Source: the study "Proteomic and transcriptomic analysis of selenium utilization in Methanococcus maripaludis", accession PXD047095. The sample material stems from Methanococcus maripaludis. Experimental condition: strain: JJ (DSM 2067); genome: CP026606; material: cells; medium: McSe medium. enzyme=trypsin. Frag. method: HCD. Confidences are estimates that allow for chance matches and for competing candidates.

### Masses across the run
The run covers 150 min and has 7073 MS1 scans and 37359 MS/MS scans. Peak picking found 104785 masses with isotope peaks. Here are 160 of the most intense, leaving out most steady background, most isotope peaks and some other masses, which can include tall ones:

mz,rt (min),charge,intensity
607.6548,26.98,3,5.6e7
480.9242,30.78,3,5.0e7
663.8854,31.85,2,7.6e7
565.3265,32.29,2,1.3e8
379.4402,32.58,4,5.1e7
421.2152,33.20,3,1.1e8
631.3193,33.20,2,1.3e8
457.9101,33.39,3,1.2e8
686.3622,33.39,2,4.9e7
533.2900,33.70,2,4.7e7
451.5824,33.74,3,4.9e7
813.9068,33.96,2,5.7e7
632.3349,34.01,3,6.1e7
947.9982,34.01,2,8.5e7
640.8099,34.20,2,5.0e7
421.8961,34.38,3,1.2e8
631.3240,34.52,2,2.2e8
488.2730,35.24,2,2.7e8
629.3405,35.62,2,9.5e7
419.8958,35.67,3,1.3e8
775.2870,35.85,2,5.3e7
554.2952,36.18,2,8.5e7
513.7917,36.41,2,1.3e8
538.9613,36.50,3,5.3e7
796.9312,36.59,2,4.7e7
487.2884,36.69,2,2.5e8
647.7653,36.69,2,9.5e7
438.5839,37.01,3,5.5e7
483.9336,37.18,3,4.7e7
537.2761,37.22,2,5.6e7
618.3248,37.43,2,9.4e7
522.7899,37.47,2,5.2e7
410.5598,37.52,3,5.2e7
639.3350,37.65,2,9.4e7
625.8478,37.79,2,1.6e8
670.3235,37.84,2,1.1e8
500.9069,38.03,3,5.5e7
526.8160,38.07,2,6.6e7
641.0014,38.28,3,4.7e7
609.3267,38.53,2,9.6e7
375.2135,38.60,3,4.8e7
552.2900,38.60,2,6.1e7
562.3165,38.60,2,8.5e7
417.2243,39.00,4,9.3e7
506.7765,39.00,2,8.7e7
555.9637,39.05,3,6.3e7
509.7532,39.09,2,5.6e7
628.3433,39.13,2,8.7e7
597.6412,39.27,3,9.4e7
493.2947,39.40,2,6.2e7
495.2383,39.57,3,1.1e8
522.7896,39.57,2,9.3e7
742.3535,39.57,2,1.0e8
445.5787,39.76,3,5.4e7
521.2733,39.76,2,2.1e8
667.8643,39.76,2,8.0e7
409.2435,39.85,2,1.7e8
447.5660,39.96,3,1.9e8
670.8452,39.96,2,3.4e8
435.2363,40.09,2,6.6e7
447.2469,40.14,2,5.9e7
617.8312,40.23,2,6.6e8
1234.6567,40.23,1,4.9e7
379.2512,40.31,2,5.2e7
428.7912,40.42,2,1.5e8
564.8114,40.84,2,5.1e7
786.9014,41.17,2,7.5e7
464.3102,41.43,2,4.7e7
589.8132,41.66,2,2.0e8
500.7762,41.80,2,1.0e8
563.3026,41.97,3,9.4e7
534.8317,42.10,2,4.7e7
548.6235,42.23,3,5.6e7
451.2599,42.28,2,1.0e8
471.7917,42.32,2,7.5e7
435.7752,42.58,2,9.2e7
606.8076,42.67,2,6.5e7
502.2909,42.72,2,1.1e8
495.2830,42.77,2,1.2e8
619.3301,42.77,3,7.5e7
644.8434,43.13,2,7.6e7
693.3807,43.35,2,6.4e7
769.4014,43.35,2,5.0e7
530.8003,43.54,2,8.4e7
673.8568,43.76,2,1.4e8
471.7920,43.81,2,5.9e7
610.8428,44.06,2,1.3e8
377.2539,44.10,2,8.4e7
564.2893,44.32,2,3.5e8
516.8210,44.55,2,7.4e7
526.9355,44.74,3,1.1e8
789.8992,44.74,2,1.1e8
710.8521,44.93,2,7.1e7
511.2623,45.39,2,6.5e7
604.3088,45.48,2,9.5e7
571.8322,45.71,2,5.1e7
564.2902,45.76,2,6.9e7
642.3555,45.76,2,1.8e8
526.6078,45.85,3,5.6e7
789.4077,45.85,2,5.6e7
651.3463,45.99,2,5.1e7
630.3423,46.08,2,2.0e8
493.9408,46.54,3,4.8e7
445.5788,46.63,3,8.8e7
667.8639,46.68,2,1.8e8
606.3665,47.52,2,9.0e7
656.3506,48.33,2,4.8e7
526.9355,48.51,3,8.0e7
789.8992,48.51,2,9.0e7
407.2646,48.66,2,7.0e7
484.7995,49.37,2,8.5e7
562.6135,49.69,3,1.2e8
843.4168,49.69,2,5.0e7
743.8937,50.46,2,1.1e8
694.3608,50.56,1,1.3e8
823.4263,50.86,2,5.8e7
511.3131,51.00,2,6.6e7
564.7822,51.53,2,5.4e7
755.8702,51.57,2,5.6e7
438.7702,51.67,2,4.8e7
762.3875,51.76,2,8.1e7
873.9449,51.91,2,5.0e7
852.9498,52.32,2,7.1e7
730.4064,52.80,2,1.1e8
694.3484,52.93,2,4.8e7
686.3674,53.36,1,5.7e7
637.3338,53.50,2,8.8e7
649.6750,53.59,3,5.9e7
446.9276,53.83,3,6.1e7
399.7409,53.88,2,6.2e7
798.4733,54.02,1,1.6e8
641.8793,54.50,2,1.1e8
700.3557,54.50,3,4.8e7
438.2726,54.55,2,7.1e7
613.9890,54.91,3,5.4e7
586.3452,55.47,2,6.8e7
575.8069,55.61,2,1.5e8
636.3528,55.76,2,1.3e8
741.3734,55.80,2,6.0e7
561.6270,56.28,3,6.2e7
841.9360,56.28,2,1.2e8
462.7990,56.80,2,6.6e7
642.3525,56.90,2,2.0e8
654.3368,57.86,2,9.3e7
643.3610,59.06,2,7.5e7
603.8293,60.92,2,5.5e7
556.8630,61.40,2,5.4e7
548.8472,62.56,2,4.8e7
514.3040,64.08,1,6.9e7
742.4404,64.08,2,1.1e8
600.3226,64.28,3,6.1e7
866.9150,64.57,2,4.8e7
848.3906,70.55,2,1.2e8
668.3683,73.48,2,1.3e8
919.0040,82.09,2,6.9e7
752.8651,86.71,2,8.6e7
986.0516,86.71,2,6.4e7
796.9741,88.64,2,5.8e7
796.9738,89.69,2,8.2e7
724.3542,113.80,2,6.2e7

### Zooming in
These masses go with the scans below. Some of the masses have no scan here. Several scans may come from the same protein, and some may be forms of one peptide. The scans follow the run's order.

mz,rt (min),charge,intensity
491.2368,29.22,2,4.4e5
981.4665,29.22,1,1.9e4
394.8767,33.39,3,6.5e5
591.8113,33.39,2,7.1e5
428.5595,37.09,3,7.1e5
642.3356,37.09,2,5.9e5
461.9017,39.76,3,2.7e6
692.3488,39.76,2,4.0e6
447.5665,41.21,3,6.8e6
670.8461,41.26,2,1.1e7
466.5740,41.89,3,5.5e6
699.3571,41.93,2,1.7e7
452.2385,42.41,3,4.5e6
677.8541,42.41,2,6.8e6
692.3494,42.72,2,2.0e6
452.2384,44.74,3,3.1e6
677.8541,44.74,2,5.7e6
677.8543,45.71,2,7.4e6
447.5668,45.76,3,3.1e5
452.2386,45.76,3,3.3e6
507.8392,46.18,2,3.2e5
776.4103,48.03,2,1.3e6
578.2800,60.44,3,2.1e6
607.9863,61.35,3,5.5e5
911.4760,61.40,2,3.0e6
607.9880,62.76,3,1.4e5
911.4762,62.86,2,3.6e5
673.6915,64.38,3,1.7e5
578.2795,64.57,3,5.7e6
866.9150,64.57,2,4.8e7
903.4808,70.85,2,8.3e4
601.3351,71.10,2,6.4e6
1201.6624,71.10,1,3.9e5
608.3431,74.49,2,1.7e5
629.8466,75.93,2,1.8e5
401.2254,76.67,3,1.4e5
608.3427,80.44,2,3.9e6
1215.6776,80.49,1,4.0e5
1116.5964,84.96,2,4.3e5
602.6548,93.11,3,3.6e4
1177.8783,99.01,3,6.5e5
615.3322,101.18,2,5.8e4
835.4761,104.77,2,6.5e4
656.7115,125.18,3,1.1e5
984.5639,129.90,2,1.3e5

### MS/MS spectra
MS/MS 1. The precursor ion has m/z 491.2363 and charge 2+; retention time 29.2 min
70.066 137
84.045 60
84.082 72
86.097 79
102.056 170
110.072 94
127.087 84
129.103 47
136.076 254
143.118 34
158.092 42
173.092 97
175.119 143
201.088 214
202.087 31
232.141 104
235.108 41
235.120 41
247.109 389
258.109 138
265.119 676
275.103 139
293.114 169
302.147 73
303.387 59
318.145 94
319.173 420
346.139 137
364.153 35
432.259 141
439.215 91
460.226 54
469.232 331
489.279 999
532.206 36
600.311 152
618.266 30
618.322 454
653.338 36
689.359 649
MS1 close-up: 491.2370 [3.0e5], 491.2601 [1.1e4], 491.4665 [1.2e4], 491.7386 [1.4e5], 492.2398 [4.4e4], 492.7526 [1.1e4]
Assigned peaks:
y1 175.119
y2 232.141
y3 319.173
y4 432.259
y5 489.279
y6 618.322
y7 689.359
b2 293.114
b3 364.153
y1-NH3 158.092
y3-NH3 302.147
y6-H2O 600.311
b2-H2O 275.103
b3-H2O 346.139
b5-H2O 532.206
a1 102.056
a2 265.119
internal AE-CO 173.092
internal AE 201.088
internal YA 235.108
internal AEG 258.109
Imm-E-H2O 84.045
Imm-L/I 86.097
Imm-Y 136.076
First choice: EYAEGISGR
Assignment confidence: 0.99

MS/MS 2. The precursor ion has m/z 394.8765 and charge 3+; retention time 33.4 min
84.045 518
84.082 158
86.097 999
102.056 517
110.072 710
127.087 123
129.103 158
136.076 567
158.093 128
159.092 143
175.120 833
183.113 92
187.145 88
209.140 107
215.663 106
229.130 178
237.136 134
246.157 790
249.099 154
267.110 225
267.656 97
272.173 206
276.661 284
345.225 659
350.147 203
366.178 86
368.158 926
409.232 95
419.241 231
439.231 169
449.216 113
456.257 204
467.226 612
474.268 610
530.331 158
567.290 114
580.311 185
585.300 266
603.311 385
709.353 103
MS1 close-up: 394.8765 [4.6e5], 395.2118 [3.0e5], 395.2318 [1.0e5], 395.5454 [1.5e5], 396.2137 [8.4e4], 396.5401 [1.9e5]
Assigned peaks:
y1 175.120
y2 246.157
y3 345.225
y4 474.268
y5 603.311
b3 368.158
b4 467.226
b5 580.311
b6 709.353
y1-NH3 158.093
y2-NH3 229.130
y4-H2O 456.257
y5-H2O 585.300
b3-H2O 350.147
b4-H2O 449.216
a4 439.231
internal HV-CO 209.140
internal HV 237.136
internal EH-H2O 249.099
internal EH 267.110
internal EHV 366.178
Imm-E-H2O 84.045
Imm-L/I 86.097
Imm-E 102.056
Imm-H 110.072
First choice: TEHVIEEVAR
Assignment confidence: 0.99

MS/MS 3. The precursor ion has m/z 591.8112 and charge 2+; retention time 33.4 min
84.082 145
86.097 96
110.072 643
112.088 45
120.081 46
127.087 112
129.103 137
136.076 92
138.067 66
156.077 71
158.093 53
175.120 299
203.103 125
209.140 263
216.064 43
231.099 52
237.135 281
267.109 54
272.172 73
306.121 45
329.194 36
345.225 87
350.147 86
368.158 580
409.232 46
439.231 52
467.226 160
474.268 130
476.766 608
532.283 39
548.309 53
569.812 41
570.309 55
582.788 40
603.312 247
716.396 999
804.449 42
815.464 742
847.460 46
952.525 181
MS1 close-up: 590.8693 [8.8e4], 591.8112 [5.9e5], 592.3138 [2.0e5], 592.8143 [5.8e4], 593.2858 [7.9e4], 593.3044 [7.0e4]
Same neutral mass as scan 2, in a different charge state and at about the same time. Shared peaks include scan 2's b3, b4, y1, y3, y4 and y5.
Assigned peaks:
y1 175.120
y3 345.225
y4 474.268
y5 603.312
y6 716.396
y7 815.464
y8 952.525
y8++ 476.766
b2 231.099
b3 368.158
b4 467.226
y1-NH3 158.093
y9-H2O++ 532.283
b3-H2O 350.147
a2 203.103
a4 439.231
internal HV-CO 209.140
internal HV 237.135
internal EH 267.109
Imm-L/I 86.097
Imm-H 110.072
Imm-R-NH3 112.088
First choice: TEHVIEEVAR
Assignment confidence: 0.99

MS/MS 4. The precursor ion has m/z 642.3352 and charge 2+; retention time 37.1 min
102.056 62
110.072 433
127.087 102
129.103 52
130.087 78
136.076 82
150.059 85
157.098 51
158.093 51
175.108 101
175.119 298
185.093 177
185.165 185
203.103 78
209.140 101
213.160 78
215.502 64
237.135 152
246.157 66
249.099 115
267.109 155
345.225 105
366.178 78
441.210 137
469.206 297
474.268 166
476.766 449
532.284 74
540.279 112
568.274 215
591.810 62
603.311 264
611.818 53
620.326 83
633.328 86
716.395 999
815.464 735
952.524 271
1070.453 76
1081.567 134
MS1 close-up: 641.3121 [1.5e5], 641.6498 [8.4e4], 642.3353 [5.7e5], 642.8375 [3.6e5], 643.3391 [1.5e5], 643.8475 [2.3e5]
Compared with scan 3, this peptide measures about 101.05 Da heavier. Shared peaks include that scan's y1, y3, y4, y5, y6, y7, y8 and y8++. Shifted by that mass: that scan's b3 to 469.206 (b4 here), b4 to 568.274 (b5 here).
Assigned peaks:
y1 175.119
y2 246.157
y3 345.225
y4 474.268
y5 603.311
y6 716.395
y7 815.464
y8 952.524
y8++ 476.766
y9 1081.567
y10++ 591.810
b2 203.103
b4 469.206
b5 568.274
y1-NH3 158.093
y9-H2O++ 532.284
b2-H2O 185.093
a2 175.108
a4 441.210
a5 540.279
prec-H2O++ 633.328
internal VI-CO 185.165
internal HV-CO 209.140
internal VI 213.160
internal HV 237.135
internal EH-H2O 249.099
internal EH 267.109
internal EHV 366.178
Imm-E 102.056
Imm-H 110.072
First choice: TTEHVIEEVAR
Assignment confidence: 0.99

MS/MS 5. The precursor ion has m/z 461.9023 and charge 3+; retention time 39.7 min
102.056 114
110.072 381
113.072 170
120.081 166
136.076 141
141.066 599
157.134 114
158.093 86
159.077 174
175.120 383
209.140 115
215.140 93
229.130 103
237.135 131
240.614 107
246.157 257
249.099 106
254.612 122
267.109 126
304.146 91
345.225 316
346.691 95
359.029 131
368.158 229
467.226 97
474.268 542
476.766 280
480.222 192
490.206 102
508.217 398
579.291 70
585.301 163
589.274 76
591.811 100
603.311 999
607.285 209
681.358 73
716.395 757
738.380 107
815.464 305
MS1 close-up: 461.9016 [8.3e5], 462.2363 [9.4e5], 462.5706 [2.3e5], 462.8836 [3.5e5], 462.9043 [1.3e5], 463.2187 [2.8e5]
Relative to scan 4, the neutral mass is about 100.03 Da heavier. Recurring here: scan 4's y2, y3, y4, y5, y6, y7, y8++ and y10++.
Assigned peaks:
y1 175.120
y2 246.157
y3 345.225
y4 474.268
y5 603.311
y6 716.395
y7 815.464
y8++ 476.766
y10++ 591.811
y1-NH3 158.093
y2-NH3 229.130
y5-H2O 585.301
internal HV-CO 209.140
internal HV 237.135
internal EH-H2O 249.099
internal EH 267.109
internal TEH 368.158
internal TEHV 467.226
Imm-E 102.056
Imm-H 110.072
First choice: [+43.0058]-GTTEHVIEEVAR
Assignment confidence: 0.85
Could also be: other - 0.15

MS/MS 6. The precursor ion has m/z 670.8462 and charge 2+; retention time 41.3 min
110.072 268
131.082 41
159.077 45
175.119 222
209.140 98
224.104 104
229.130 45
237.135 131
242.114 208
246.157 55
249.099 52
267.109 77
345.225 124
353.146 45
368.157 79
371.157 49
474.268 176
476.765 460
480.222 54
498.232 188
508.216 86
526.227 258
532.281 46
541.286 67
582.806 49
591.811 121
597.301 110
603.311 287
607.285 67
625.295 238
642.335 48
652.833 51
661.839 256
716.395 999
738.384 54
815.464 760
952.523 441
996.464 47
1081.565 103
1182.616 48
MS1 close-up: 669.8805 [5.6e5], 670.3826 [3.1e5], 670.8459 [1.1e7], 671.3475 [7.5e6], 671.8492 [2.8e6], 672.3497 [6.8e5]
Relative to scan 5, the neutral mass is about 43.01 Da lighter. Recurring here: scan 5's y2, y3, y4, y5, y6, y7, y8++ and y10++.
Assigned peaks:
y1 175.119
y2 246.157
y3 345.225
y4 474.268
y5 603.311
y6 716.395
y7 815.464
y8 952.523
y8++ 476.765
y9 1081.565
y9++ 541.286
y10 1182.616
y10++ 591.811
y11++ 642.335
b2 159.077
b5 526.227
b6 625.295
b7 738.384
b9 996.464
y2-NH3 229.130
y9-H2O++ 532.281
y10-H2O++ 582.806
b3-H2O 242.114
b4-H2O 371.157
b5-H2O 508.216
b6-H2O 607.285
a2 131.082
a5 498.232
a6 597.301
prec-H2O++ 661.839
internal HV-CO 209.140
internal HV 237.135
internal EH-H2O 249.099
internal EH 267.109
internal TEH 368.157
Imm-H 110.072
First choice: GTTEHVIEEVAR
Assignment confidence: 0.99

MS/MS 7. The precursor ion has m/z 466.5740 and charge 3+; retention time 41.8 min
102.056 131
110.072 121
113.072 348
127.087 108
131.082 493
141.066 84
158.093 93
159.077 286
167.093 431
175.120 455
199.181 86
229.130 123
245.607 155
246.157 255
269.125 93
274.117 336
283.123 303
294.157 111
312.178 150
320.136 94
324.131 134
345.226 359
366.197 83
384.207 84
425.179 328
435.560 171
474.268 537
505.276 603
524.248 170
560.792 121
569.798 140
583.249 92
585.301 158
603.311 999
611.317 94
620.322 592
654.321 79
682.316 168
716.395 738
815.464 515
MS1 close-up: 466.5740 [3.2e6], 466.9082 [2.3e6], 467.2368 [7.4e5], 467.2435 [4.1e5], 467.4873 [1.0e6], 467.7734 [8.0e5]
Relative to scan 6, this peptide measures about 57.02 Da heavier. The peaks in common include scan 6's b2, y1, y2, y3, y4, y5, y6 and y7. Shifted by that mass, divided by the ion's charge: that scan's b5 to 583.249, b6 to 682.316, y8++ to 505.276, y9++ to 569.798, y10++ to 620.322.
Assigned peaks:
y1 175.120
y2 246.157
y3 345.226
y4 474.268
y5 603.311
y6 716.395
y7 815.464
y8++ 505.276
y9++ 569.798
y10++ 620.322
b2 159.077
b5 583.249
b6 682.316
y1-NH3 158.093
y2-NH3 229.130
y5-H2O 585.301
y9-H2O++ 560.792
y10-H2O++ 611.317
b2-H2O 141.066
b5-H2O++ 283.123
a2 131.082
a6 654.321
internal H[+57.0215]V 294.157
internal EH[+57.0215] 324.131
internal TEH[+57.0215] 425.179
internal TEH[+57.0215]V 524.248
Imm-E 102.056
Imm-H 110.072
First choice: GTTEH[+57.0215]VIEEVAR
Assignment confidence: 0.90

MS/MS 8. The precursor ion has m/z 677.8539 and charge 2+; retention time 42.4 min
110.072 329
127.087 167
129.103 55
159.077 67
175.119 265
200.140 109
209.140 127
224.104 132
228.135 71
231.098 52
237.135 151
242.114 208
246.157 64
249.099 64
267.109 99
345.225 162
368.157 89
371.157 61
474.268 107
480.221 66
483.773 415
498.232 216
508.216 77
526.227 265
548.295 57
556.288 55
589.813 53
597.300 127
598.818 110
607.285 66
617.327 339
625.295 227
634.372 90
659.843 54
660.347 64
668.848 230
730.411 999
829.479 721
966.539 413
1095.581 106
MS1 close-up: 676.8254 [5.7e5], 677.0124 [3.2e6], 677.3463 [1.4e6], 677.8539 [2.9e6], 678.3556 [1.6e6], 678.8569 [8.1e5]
Against scan 6, the neutral mass is about 14.02 Da heavier. Shared peaks include scan 6's b2, b5, b6, y1, y2, y3 and y4. Moved by the same mass, divided by the ion's charge: that scan's y5 to 617.327, y6 to 730.411, y7 to 829.479, y8 to 966.539, y8++ to 483.773.
Assigned peaks:
y1 175.119
y2 246.157
y3 345.225
y4 474.268
y5 617.327
y6 730.411
y7 829.479
y8 966.539
y8++ 483.773
y9 1095.581
y9++ 548.295
y10++ 598.818
b2 159.077
b5 526.227
b6 625.295
y10-H2O++ 589.813
b3-H2O 242.114
b4-H2O 371.157
b5-H2O 508.216
b6-H2O 607.285
a5 498.232
a6 597.300
prec-H2O++ 668.848
internal HV-CO 209.140
internal TE 231.098
internal HV 237.135
internal EH-H2O 249.099
internal EH 267.109
internal TEH 368.157
Imm-H 110.072
First choice: GTTEHVIE[+14.0157]EVAR
Assignment confidence: 0.85
Could also be: other - 0.15

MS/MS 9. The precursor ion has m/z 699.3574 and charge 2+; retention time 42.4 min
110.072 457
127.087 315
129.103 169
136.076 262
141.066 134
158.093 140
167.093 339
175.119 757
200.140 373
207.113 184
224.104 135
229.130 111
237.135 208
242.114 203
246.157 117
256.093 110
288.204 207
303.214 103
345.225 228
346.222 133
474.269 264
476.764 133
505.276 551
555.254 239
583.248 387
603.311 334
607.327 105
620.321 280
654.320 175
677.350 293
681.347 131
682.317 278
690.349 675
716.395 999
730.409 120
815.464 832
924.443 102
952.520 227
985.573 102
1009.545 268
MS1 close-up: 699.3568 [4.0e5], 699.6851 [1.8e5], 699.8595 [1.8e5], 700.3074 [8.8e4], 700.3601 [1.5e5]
The same neutral mass as scan 7, at another charge. Shared peaks include that scan's y2, y3, y4, y5, y6, y7, y8++ and y10++.
Assigned peaks:
y1 175.119
y2 246.157
y3 345.225
y4 474.269
y5 603.311
y6 716.395
y7 815.464
y8 1009.545
y8++ 505.276
y10++ 620.321
b5 583.248
b6 682.317
b8 924.443
y1-NH3 158.093
y2-NH3 229.130
b2-H2O 141.066
b3-H2O 242.114
a5 555.254
a6 654.320
prec-H2O++ 690.349
Imm-H 110.072
First choice: GTTEH[+57.0215]VIEEVAR
Assignment confidence: 0.60
Could also be: GTTE[+57.0215]HVIEEVAR - 0.15; other - 0.25

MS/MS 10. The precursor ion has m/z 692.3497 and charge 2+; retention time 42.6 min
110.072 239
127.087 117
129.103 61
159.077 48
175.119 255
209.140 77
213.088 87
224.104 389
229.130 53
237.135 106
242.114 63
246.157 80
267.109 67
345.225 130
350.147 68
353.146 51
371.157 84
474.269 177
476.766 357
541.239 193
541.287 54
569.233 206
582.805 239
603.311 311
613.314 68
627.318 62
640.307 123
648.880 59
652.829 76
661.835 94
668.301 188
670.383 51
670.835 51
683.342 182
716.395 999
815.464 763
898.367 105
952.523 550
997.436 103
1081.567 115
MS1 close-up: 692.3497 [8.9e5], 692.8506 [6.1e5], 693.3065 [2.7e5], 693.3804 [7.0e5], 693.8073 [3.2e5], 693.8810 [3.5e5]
Assigned peaks: no assignments
First choice: none found

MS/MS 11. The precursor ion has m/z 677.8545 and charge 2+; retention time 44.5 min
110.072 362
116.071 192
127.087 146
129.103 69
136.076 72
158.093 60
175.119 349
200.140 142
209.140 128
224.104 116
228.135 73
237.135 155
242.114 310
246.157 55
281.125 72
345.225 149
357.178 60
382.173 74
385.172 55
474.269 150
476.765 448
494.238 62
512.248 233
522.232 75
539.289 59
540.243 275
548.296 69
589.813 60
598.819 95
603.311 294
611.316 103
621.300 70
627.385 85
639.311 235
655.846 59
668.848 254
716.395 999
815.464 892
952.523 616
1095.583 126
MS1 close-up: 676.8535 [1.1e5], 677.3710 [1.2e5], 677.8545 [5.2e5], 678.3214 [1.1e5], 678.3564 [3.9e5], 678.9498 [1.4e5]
Same precursor as scan 8, but 2 min later. A modification may sit on another residue here, which would move the fragments between the two sites. Shared peaks include that scan's y1, y2, y3, y4, y9, y9++ and y10++.
Assigned peaks:
y1 175.119
y2 246.157
y3 345.225
y4 474.269
y5 603.311
y6 716.395
y7 815.464
y8 952.523
y8++ 476.765
y9 1095.583
y9++ 548.296
y10++ 598.819
b5 540.243
b6 639.311
y1-NH3 158.093
y9-H2O++ 539.289
y10-H2O++ 589.813
b3-H2O 242.114
b4-H2O 385.172
b5-H2O 522.232
b6-H2O 621.300
a5 512.248
a6 611.316
prec-H2O++ 668.848
internal HV-CO 209.140
internal HV 237.135
internal E[+14.0157]H 281.125
internal TE[+14.0157]H 382.173
Imm-H 110.072
First choice: GTTE[+14.0157]HVIEEVAR
Assignment confidence: 0.90

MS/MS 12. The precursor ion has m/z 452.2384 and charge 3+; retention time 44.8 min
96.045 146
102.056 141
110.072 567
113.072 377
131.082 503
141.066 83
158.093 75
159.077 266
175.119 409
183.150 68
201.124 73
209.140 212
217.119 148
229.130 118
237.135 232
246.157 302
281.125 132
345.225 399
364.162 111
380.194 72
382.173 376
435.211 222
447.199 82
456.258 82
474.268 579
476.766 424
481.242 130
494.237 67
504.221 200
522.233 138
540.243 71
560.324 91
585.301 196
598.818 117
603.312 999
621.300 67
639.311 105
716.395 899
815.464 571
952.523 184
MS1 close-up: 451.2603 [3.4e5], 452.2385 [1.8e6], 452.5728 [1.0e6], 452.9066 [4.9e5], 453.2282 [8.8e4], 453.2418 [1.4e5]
The same neutral mass as scan 8, at another charge, but 2 min later. A modification may sit on another residue here, which would move the fragments between the two sites. Shared peaks include scan 8's b2, y1, y2, y3, y4 and y10++.
Assigned peaks:
y1 175.119
y2 246.157
y3 345.225
y4 474.268
y5 603.312
y6 716.395
y7 815.464
y8 952.523
y8++ 476.766
y10++ 598.818
b2 159.077
b5 540.243
b6 639.311
y1-NH3 158.093
y2-NH3 229.130
y4-H2O 456.258
y5-H2O 585.301
b2-H2O 141.066
b5-H2O 522.233
b6-H2O 621.300
a2 131.082
internal HV-CO 209.140
internal HV 237.135
internal E[+14.0157]H 281.125
internal TE[+14.0157]H-H2O 364.162
internal E[+14.0157]HV 380.194
internal TE[+14.0157]H 382.173
internal TE[+14.0157]HV 481.242
Imm-E 102.056
Imm-H 110.072
First choice: GTTE[+14.0157]HVIEEVAR
Assignment confidence: 0.90

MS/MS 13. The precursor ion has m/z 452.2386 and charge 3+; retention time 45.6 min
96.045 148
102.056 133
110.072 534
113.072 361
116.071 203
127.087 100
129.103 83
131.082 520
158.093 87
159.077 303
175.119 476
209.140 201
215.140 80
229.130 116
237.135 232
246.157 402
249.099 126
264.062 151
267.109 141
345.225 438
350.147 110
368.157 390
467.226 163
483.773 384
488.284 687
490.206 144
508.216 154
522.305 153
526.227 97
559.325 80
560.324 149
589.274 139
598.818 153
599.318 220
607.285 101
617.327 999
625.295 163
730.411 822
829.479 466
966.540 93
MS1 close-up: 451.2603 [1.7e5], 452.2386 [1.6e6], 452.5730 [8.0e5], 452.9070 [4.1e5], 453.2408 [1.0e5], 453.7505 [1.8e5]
Same neutral mass as scan 11, at another charge. A modification may sit on another residue here, which would move the fragments between the two sites. Shared peaks include that scan's y1, y2, y3 and y10++.
Assigned peaks:
y1 175.119
y2 246.157
y3 345.225
y4 488.284
y5 617.327
y6 730.411
y7 829.479
y8 966.540
y8++ 483.773
y10++ 598.818
b2 159.077
b5 526.227
b6 625.295
y1-NH3 158.093
y2-NH3 229.130
y5-H2O 599.318
b5-H2O 508.216
b6-H2O 607.285
a2 131.082
internal HV-CO 209.140
internal HV 237.135
internal EH-H2O 249.099
internal EH 267.109
internal TEH-H2O 350.147
internal TEH 368.157
internal TEHV 467.226
Imm-E 102.056
Imm-H 110.072
First choice: GTTEHVIEE[+14.0157]VAR
Assignment confidence: 0.90

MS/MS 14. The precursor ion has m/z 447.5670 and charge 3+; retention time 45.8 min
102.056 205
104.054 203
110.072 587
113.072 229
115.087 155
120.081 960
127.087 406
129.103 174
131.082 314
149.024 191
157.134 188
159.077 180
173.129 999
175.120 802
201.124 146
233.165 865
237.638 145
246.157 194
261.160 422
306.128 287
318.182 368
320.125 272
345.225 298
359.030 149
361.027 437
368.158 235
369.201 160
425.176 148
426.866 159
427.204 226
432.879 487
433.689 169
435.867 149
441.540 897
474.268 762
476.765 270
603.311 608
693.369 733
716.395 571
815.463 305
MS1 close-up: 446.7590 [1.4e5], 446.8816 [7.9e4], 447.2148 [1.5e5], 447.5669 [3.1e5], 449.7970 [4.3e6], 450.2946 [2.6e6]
Same neutral mass as scan 6, at another charge, but 4 min later. Shared peaks include that scan's y1, y2, y3, y4, y5, y6, y7 and y8++.
Assigned peaks:
y1 175.120
y2 246.157
y3 345.225
y4 474.268
y4++ 237.638
y5 603.311
y6 716.395
y7 815.463
y8++ 476.765
b2 159.077
a2 131.082
internal TEH 368.158
Imm-E 102.056
Imm-H 110.072
First choice: GTTEHVIEEVAR
Assignment confidence: 0.99

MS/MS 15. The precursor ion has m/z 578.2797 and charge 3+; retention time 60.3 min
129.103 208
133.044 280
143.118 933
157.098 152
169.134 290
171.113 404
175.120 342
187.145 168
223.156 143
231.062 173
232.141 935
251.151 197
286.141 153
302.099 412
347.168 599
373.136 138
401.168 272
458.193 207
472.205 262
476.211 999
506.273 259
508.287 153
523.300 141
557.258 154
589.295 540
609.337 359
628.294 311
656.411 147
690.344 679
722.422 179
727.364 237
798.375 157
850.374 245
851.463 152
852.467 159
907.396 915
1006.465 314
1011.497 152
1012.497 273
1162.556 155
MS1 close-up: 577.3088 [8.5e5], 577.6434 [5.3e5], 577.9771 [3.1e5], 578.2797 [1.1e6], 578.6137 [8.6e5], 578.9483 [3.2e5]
Assigned peaks:
y1 175.120
y2 232.141
y3 347.168
y4 476.211
y5 589.295
y6 690.344
y7 850.374
y8 907.396
y9 1006.465
y11 1162.556
b2 171.113
b3 286.141
b4 401.168
b5 472.205
b7 628.294
b8 727.364
a2 143.118
internal VG-CO 129.103
internal VG 157.098
internal DD 231.062
internal DDA 302.099
Imm-C(cam) 133.044
First choice: AVDDAVGVVGC[+57.0215]TIEDGR
Assignment confidence: 0.99

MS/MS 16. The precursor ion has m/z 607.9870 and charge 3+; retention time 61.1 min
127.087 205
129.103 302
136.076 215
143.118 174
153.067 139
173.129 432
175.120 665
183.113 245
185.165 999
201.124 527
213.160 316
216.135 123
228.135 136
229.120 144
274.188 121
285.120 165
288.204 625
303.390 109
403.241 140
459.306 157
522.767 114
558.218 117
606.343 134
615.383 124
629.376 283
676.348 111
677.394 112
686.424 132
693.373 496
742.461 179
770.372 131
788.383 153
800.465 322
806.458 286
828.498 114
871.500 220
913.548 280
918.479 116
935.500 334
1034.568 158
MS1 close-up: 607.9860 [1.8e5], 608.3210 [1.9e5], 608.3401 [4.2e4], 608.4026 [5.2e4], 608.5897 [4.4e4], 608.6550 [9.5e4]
Assigned peaks:
y1 175.120
y2 288.204
y3 459.306
y4 606.343
y5 693.373
y6 806.458
y7 935.500
y8 1034.568
y11++ 676.348
b2 213.160
b9 788.383
y5-CH4SO 629.376
y6-CH4SO 742.461
y7-CH4SO 871.500
y7-NH3 918.479
b9-H2O 770.372
a2 185.165
internal LS-CO 173.129
internal LS-H2O 183.113
internal LS 201.124
internal EV 229.120
First choice: IVSGGGSTEVELSM[+15.9949]K[+43.0058]LR
Assignment confidence: 0.90

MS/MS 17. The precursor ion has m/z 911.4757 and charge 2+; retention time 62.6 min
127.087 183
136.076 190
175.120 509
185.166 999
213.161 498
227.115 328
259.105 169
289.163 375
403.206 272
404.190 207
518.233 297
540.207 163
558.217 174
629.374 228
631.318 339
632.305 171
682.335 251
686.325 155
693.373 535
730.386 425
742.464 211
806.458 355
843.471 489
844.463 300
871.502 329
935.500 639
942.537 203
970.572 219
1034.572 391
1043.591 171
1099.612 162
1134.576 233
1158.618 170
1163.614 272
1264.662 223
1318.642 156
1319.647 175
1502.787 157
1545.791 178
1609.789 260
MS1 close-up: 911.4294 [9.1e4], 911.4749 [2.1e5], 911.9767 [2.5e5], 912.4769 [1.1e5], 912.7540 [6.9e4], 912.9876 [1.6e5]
The same neutral mass as scan 16, at another charge. Shared peaks include that scan's b2, y1, y5, y6, y7 and y8.
Assigned peaks:
y1 175.120
y5 693.373
y6 806.458
y7 935.500
y8 1034.572
y9 1163.614
y10 1264.662
y15 1609.789
b2 213.161
y5-CH4SO 629.374
y6-CH4SO 742.464
y7-CH4SO 871.502
y8-CH4SO 970.572
y9-CH4SO 1099.612
y15-CH4SO 1545.791
a2 185.166
internal SGGG 259.105
First choice: IVSGGGSTEVELSM[+15.9949]K[+43.0058]LR
Assignment confidence: 0.90

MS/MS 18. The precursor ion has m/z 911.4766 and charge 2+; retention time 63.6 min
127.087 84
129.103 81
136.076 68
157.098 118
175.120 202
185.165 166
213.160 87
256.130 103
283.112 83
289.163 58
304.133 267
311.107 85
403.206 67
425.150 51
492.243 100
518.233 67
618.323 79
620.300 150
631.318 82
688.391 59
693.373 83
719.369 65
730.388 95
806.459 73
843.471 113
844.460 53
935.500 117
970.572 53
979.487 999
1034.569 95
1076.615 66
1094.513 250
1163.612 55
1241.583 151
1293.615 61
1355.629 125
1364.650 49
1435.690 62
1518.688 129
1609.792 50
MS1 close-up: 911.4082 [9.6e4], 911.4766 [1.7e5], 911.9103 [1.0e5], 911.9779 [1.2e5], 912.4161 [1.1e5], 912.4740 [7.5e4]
Assigned peaks:
y1 175.120
y5 693.373
y6 806.459
y7 935.500
y8 1034.569
y9 1163.612
y15 1609.792
b2 213.160
y8-CH4SO 970.572
a2 185.165
First choice: IVSGGGSTEVELSM[+15.9949]K[+43.0058]LR
Assignment confidence: 0.40
Could also be: other - 0.60

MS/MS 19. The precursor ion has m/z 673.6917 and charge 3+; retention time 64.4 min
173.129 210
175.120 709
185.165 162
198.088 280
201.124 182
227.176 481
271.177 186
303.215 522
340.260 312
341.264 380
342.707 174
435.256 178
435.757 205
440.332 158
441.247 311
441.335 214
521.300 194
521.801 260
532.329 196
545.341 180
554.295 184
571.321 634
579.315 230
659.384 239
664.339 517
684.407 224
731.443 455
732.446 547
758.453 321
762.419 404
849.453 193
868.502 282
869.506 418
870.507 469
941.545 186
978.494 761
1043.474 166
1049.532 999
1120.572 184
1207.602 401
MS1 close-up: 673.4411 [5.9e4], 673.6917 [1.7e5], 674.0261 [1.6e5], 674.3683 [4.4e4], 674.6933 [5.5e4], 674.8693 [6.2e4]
Assigned peaks:
y1 175.120
y4 532.329
y6 762.419
y7 849.453
y8 978.494
y9 1049.532
y10 1120.572
y11 1207.602
b2 271.177
b5 571.321
b6 684.407
b6++ 342.707
b5-NH3 554.295
b8-H2O++ 441.247
internal LL 227.176
First choice: VK[+43.0058]TQAIQSAAESTEMLLR
Assignment confidence: 0.80
Could also be: [+43.0058]-VKTQAIQSAAESTEMLLR - 0.10

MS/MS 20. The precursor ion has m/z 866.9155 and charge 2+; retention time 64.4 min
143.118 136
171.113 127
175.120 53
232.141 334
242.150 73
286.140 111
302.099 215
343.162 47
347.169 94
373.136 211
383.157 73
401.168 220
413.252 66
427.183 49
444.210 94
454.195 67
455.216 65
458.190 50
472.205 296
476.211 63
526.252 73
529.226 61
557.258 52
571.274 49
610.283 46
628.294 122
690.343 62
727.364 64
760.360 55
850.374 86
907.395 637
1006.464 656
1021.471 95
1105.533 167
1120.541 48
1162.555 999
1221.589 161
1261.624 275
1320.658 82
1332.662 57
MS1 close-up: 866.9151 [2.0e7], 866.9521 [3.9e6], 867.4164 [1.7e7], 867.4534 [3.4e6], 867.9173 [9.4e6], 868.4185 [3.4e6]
The same neutral mass as scan 15, at another charge, but 4 min later. The peaks in common include that scan's y2, y3, y4, y6, y7, y8, y9 and y11.
Assigned peaks:
y1 175.120
y2 232.141
y3 347.169
y4 476.211
y6 690.343
y7 850.374
y8 907.395
y9 1006.464
y10 1105.533
y11 1162.555
y12 1261.624
y13 1332.662
b2 171.113
b3 286.140
b4 401.168
b5 472.205
b6 571.274
b7 628.294
b8 727.364
b4-H2O 383.157
b7-H2O 610.283
a2 143.118
a5 444.210
internal DDA 302.099
internal DAVG 343.162
First choice: AVDDAVGVVGC[+57.0215]TIEDGR
Assignment confidence: 0.99

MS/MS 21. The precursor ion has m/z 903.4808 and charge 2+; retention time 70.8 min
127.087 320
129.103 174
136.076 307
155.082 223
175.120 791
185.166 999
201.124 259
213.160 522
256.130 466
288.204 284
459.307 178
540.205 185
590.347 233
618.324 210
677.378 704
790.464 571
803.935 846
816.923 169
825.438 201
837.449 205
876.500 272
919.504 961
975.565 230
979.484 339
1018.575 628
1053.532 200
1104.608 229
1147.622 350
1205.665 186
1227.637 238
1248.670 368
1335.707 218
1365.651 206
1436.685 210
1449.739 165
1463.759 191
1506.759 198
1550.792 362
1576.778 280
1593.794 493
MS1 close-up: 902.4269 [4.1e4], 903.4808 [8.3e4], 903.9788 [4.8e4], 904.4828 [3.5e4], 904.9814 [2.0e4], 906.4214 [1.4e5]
Relative to scan 17, this peptide measures about 15.99 Da lighter. Shared peaks include that scan's b2 and y1. Shifted by that mass: scan 17's y5 to 677.378, y6 to 790.464, y7 to 919.504, y8 to 1018.575, y9 to 1147.622.
Assigned peaks:
y1 175.120
y2 288.204
y3 459.307
y4 590.347
y5 677.378
y6 790.464
y7 919.504
y8 1018.575
y9 1147.622
y10 1248.670
y11 1335.707
y13 1449.739
y14 1506.759
y15 1593.794
b2 213.160
y15-NH3 1576.778
a2 185.166
internal LS 201.124
First choice: IVSGGGSTEVELSMK[+43.0058]LR
Assignment confidence: 0.90

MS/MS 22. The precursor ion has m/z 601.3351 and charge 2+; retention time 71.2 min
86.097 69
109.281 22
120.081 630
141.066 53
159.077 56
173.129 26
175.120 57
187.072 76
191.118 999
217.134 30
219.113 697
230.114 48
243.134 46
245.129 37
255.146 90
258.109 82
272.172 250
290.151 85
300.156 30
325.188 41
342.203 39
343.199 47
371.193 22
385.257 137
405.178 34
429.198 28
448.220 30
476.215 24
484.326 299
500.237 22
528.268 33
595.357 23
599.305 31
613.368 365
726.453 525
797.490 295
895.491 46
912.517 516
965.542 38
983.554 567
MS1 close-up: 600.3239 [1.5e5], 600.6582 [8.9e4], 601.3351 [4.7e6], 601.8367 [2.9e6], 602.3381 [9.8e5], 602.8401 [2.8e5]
Assigned peaks:
y1 175.120
y2 272.172
y3 385.257
y4 484.326
y5 613.368
y6 726.453
y7 797.490
y8 912.517
y9 983.554
b2 219.113
b3 290.151
b4 405.178
b5 476.215
y2-NH3 255.146
y5-H2O 595.357
y8-NH3 895.491
y9-H2O 965.542
a2 191.118
a5 448.220
internal AD-CO 159.077
internal AD 187.072
internal LE 243.134
internal ADA 258.109
internal DAL 300.156
internal LEV 342.203
internal ADAL 371.193
internal DALE 429.198
Imm-L/I 86.097
Imm-F 120.081
First choice: AFADALEVIPR
Assignment confidence: 0.99

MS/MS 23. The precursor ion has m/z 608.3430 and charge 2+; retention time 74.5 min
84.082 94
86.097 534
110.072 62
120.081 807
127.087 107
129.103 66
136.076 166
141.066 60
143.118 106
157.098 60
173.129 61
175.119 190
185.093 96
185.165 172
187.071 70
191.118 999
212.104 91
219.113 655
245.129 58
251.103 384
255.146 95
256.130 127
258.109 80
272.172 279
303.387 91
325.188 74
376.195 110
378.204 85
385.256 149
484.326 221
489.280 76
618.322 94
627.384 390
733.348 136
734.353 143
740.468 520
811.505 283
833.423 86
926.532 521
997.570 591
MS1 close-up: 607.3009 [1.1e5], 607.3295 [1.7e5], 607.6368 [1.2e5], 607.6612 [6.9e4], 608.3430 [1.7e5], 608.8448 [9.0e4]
Compared with scan 22, this peptide measures about 14.02 Da heavier. Shared peaks include that scan's b2, y1, y2, y3 and y4. Moved by the same mass: that scan's y5 to 627.384, y6 to 740.468, y7 to 811.505, y8 to 926.532, y9 to 997.570.
Assigned peaks:
y1 175.119
y2 272.172
y3 385.256
y4 484.326
y5 627.384
y6 740.468
y7 811.505
y8 926.532
y9 997.570
b2 219.113
y2-NH3 255.146
a2 191.118
internal AD 187.071
internal ADA 258.109
Imm-L/I 86.097
Imm-F 120.081
First choice: AFADALE[+14.0157]VIPR
Assignment confidence: 0.90

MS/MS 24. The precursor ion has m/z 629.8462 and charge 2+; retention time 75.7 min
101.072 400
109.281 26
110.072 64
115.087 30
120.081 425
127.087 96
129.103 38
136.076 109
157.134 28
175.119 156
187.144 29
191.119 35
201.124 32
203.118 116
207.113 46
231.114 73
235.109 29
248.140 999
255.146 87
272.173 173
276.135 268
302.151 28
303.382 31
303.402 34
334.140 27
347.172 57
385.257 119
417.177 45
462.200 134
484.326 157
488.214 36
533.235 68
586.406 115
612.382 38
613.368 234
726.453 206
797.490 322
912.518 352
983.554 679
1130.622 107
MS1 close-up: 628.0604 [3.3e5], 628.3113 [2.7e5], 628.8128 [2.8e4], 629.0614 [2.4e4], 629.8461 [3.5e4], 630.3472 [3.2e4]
Compared with scan 22, this peptide measures about 57.02 Da heavier. Shared peaks include that scan's y2, y3, y4, y5, y6, y7, y8 and y9. Moved by the same mass: that scan's b2 to 276.135, b3 to 347.172, b4 to 462.200, b5 to 533.235.
Assigned peaks:
y1 175.119
y2 272.173
y3 385.257
y4 484.326
y5 613.368
y6 726.453
y7 797.490
y8 912.518
y9 983.554
y10 1130.622
b2 276.135
b3 347.172
b4 462.200
b5 533.235
y2-NH3 255.146
a1 101.072
a2 248.140
internal FAD 334.140
Imm-F 120.081
First choice: [+57.0215]-AFADALEVIPR
Assignment confidence: 0.85
Could also be: other - 0.15

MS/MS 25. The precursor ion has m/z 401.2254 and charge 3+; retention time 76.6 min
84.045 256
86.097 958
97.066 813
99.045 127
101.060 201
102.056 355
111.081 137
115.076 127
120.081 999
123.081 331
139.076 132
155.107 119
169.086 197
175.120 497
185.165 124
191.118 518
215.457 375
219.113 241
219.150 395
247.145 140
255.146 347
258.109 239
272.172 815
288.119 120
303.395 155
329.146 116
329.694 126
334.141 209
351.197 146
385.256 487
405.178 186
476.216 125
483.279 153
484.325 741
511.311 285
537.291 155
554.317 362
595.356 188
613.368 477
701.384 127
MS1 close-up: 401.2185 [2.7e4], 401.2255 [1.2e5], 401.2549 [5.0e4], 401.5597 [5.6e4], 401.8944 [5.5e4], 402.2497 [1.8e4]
The same neutral mass as scan 22, at another charge, but 5 min later. Recurring here: that scan's b2, b4, b5, y1, y2, y3, y4 and y5.
Assigned peaks:
y1 175.120
y2 272.172
y3 385.256
y4 484.325
y5 613.368
b2 219.113
b4 405.178
b5 476.216
y2-NH3 255.146
y5-H2O 595.356
y9-H2O++ 483.279
a2 191.118
internal ADA 258.109
internal FAD 334.141
Imm-E-H2O 84.045
Imm-L/I 86.097
Imm-E 102.056
Imm-F 120.081
First choice: AFADALEVIPR
Assignment confidence: 0.99

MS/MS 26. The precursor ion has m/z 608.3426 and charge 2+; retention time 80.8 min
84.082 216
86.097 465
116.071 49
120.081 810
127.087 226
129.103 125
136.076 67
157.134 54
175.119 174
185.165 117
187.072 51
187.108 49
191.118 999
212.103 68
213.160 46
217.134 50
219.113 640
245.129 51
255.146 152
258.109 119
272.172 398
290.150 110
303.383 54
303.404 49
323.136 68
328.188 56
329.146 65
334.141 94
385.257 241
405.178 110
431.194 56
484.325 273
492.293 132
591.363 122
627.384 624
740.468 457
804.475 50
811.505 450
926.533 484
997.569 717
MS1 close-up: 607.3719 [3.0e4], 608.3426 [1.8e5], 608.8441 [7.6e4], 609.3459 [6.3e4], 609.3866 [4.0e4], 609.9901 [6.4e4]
The same precursor as scan 23, but 6 min later. The peaks in common include scan 23's y2, y3, y4, y5, y6, y7, y8 and y9.
Assigned peaks:
y1 175.119
y2 272.172
y3 385.257
y4 484.325
y5 627.384
y6 740.468
y7 811.505
y8 926.533
y9 997.569
b2 219.113
b3 290.150
b4 405.178
y2-NH3 255.146
a2 191.118
internal VI-CO 185.165
internal AD 187.072
internal VI 213.160
internal ADA 258.109
internal ALE[+14.0157] 328.188
internal FAD 334.141
Imm-L/I 86.097
Imm-F 120.081
First choice: AFADALE[+14.0157]VIPR
Assignment confidence: 0.90

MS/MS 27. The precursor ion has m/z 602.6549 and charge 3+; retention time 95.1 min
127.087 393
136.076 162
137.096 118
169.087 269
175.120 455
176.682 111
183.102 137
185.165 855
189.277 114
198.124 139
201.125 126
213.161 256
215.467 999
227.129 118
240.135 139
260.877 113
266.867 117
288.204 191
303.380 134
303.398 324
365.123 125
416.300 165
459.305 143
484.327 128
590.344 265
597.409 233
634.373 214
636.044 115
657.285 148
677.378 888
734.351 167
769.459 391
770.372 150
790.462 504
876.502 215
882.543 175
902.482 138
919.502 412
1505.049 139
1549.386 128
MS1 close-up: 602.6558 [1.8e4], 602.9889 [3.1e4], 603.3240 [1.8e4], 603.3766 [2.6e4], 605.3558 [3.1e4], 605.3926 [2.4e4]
The same neutral mass as scan 21, in a different charge state, but 24 min later. The peaks in common include scan 21's b2, y1, y2, y3, y4, y5, y6 and y7.
Assigned peaks:
y1 175.120
y2 288.204
y3 459.305
y4 590.344
y5 677.378
y6 790.462
y7 919.502
b2 213.161
y7-NH3 902.482
b9-H2O 770.372
a2 185.165
internal LS 201.125
First choice: IVSGGGSTEVELSMK[+43.0058]LR
Assignment confidence: 0.90

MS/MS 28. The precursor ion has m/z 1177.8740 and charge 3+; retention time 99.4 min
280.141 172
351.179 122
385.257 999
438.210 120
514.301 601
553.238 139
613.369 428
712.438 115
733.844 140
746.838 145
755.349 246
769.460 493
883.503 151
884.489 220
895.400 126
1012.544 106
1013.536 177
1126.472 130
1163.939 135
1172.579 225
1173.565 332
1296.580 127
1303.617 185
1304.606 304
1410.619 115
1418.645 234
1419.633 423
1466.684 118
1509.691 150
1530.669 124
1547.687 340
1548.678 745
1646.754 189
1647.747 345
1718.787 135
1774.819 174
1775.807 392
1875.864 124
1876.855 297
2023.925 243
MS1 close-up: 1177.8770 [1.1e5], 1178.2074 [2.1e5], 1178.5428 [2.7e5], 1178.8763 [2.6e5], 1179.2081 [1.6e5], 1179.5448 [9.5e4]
Assigned peaks: no assignments
First choice: no reliable match

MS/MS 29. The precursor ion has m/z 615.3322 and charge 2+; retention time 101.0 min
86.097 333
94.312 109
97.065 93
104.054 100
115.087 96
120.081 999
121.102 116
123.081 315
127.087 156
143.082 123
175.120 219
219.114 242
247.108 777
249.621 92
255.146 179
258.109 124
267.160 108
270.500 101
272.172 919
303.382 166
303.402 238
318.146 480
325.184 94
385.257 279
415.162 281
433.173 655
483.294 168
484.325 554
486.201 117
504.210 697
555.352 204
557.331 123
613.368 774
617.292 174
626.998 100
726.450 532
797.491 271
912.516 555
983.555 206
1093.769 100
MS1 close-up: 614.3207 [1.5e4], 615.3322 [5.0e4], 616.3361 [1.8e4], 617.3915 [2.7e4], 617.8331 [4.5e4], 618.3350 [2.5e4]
Compared with scan 22, this peptide measures about 27.99 Da heavier. Recurring here: that scan's y2, y3, y4, y5, y6, y7, y8 and y9. Shifted by that mass: scan 22's b2 to 247.108, b3 to 318.146, b4 to 433.173, b5 to 504.210.
Assigned peaks:
y1 175.120
y2 272.172
y3 385.257
y4 484.325
y5 613.368
y6 726.450
y7 797.491
y8 912.516
y9 983.555
b2 247.108
b3 318.146
b4 433.173
b5 504.210
b6 617.292
y2-NH3 255.146
b4-H2O 415.162
b5-H2O 486.201
a2 219.114
internal ADA 258.109
Imm-L/I 86.097
Imm-F 120.081
First choice: [+27.9949]-AFADALEVIPR
Assignment confidence: 0.90

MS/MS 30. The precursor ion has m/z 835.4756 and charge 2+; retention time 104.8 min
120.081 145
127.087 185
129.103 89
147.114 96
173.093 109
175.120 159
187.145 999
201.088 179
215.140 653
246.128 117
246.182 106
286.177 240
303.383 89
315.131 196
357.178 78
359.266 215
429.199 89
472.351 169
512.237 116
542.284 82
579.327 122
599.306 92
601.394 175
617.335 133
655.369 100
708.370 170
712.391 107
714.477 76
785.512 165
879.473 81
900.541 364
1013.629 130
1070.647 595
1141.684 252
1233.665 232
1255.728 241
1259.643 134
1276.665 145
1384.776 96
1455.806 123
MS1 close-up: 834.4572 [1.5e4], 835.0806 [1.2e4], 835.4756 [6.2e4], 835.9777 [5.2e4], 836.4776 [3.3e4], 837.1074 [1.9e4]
Assigned peaks:
y1 147.114
y2 246.182
y3 359.266
y4 472.351
y5 601.394
y6 714.477
y7 785.512
y8 900.541
y9 1013.629
y10 1070.647
y11 1141.684
y12 1255.728
y13 1384.776
y14 1455.806
b2 215.140
b3 286.177
y1-H2O 129.103
b5-NH3 512.237
a2 187.145
internal AE-CO 173.093
internal AE 201.088
internal AEN 315.131
internal AGLD 357.178
internal DAIE 429.199
First choice: TLAENAGLDAIEILVK
Assignment confidence: 0.99

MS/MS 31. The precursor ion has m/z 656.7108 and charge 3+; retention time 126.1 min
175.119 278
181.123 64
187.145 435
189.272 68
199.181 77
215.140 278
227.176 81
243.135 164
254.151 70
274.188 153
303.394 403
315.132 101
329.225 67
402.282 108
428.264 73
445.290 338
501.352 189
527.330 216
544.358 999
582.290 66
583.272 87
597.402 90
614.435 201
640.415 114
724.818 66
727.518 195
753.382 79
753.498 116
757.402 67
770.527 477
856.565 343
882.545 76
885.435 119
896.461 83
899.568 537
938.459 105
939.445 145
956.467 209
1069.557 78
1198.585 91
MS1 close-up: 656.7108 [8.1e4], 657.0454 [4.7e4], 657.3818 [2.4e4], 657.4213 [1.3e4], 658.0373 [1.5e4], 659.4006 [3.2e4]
Against scan 30, this peptide measures about 298.17 Da heavier. Shared peaks include that scan's b2. Shifted by that mass: that scan's y1 to 445.290 (y3 here), y2 to 544.358 (y4 here), y4 to 770.527 (y6 here), y5 to 899.568 (y7 here).
Assigned peaks:
y1 175.119
y2 274.188
y3 445.290
y4 544.358
y5++ 329.225
y6 770.527
y7 899.568
b2 215.140
b9 885.435
b10 956.467
b11 1069.557
y3-NH3 428.264
y4-NH3 527.330
y5-NH3 640.415
y6-NH3 753.498
y7-NH3 882.545
b6-H2O 582.290
b6-NH3 583.272
b8-NH3 753.382
b10-H2O 938.459
b10-NH3 939.445
a2 187.145
internal IL-CO 199.181
internal IL 227.176
internal IE 243.135
internal AEN 315.132
First choice: TLAENAGLDAIEILVK[+43.0058]VR
Assignment confidence: 0.90

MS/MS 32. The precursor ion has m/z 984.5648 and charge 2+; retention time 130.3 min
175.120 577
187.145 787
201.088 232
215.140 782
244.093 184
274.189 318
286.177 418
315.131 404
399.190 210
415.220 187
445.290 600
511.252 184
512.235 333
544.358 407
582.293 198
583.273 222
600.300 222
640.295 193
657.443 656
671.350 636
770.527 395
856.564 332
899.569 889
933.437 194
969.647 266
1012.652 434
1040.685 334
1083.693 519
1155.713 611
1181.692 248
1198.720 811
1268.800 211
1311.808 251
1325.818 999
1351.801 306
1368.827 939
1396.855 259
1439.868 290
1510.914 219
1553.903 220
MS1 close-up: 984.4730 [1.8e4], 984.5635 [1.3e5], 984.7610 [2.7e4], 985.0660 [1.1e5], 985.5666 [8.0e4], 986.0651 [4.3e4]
Same neutral mass as scan 31, at another charge, but 4 min later. Shared peaks include scan 31's b2, y1, y2, y3, y4, y6 and y7.
Assigned peaks:
y1 175.120
y2 274.189
y3 445.290
y4 544.358
y5 657.443
y6 770.527
y7 899.569
y8 1012.652
y9 1083.693
y10 1198.720
y11 1311.808
y12 1368.827
y13 1439.868
y14 1553.903
b2 215.140
b3 286.177
b4 415.220
b6 600.300
y10-NH3 1181.692
y12-NH3 1351.801
b5-H2O 511.252
b5-NH3 512.235
b6-H2O 582.293
b6-NH3 583.273
b7-NH3 640.295
a2 187.145
internal AE 201.088
internal EN 244.093
internal AEN 315.131
First choice: TLAENAGLDAIEILVK[+43.0058]VR
Assignment confidence: 0.90

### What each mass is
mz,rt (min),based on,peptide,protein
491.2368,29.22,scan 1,EYAEGISGR,groL
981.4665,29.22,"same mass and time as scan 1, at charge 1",EYAEGISGR,groL
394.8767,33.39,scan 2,TEHVIEEVAR,groL
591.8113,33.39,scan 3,TEHVIEEVAR,groL
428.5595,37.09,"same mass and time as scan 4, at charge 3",TTEHVIEEVAR,groL
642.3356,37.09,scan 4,TTEHVIEEVAR,groL
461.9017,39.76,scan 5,[+43.0058]-GTTEHVIEEVAR,groL
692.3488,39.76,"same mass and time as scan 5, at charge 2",[+43.0058]-GTTEHVIEEVAR,groL
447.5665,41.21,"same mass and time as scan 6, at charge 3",GTTEHVIEEVAR,groL
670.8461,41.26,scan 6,GTTEHVIEEVAR,groL
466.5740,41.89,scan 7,GTTEH[+57.0215]VIEEVAR,groL
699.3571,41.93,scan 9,GTTEH[+57.0215]VIEEVAR (uncertain),"groL, if the peptide is right"
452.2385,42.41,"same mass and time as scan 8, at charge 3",GTTEHVIE[+14.0157]EVAR,groL
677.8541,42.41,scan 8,GTTEHVIE[+14.0157]EVAR,groL
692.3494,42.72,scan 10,not assigned,-
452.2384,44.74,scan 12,GTTE[+14.0157]HVIEEVAR,groL
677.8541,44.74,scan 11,GTTE[+14.0157]HVIEEVAR,groL
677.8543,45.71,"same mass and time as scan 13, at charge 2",GTTEHVIEE[+14.0157]VAR,groL
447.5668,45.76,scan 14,GTTEHVIEEVAR,groL
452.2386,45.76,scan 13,GTTEHVIEE[+14.0157]VAR,groL
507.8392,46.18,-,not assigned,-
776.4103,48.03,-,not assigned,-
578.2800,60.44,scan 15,AVDDAVGVVGC[+57.0215]TIEDGR,groL
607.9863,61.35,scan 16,IVSGGGSTEVELSM[+15.9949]K[+43.0058]LR,groL
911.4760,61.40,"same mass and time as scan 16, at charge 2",IVSGGGSTEVELSM[+15.9949]K[+43.0058]LR,groL
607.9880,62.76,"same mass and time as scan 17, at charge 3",IVSGGGSTEVELSM[+15.9949]K[+43.0058]LR,groL
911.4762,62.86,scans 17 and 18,IVSGGGSTEVELSM[+15.9949]K[+43.0058]LR,groL
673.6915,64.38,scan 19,VK[+43.0058]TQAIQSAAESTEMLLR (site uncertain),groL
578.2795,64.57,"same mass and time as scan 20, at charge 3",AVDDAVGVVGC[+57.0215]TIEDGR,groL
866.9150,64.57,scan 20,AVDDAVGVVGC[+57.0215]TIEDGR,groL
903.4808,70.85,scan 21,IVSGGGSTEVELSMK[+43.0058]LR,groL
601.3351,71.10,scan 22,AFADALEVIPR,groL
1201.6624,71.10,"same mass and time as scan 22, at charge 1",AFADALEVIPR,groL
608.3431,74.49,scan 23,AFADALE[+14.0157]VIPR,groL
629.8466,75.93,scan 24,[+57.0215]-AFADALEVIPR,groL
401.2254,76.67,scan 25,AFADALEVIPR,groL
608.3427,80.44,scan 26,AFADALE[+14.0157]VIPR,groL
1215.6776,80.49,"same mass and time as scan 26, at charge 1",AFADALE[+14.0157]VIPR,groL
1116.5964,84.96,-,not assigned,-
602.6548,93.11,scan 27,IVSGGGSTEVELSMK[+43.0058]LR,groL
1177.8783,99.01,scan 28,not assigned,-
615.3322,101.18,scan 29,[+27.9949]-AFADALEVIPR,groL
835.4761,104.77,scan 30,TLAENAGLDAIEILVK,groL
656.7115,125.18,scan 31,TLAENAGLDAIEILVK[+43.0058]VR,groL
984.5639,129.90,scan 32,TLAENAGLDAIEILVK[+43.0058]VR,groL

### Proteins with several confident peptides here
- Scans 1, 2, 3, 4, 5, 6, 7, 8, 11, 12, 13, 14, 15, 16, 17, 19, 20, 21, 22, 23, 24, 25, 26, 27, 29, 30, 31 and 32: 10 peptides of Thermosome subunit (groL, A0A2L1CBG1). These scans cover residues 371-425, 432-460 and 494-511 of its 543 residues. Scans 9 and 18 may belong here too.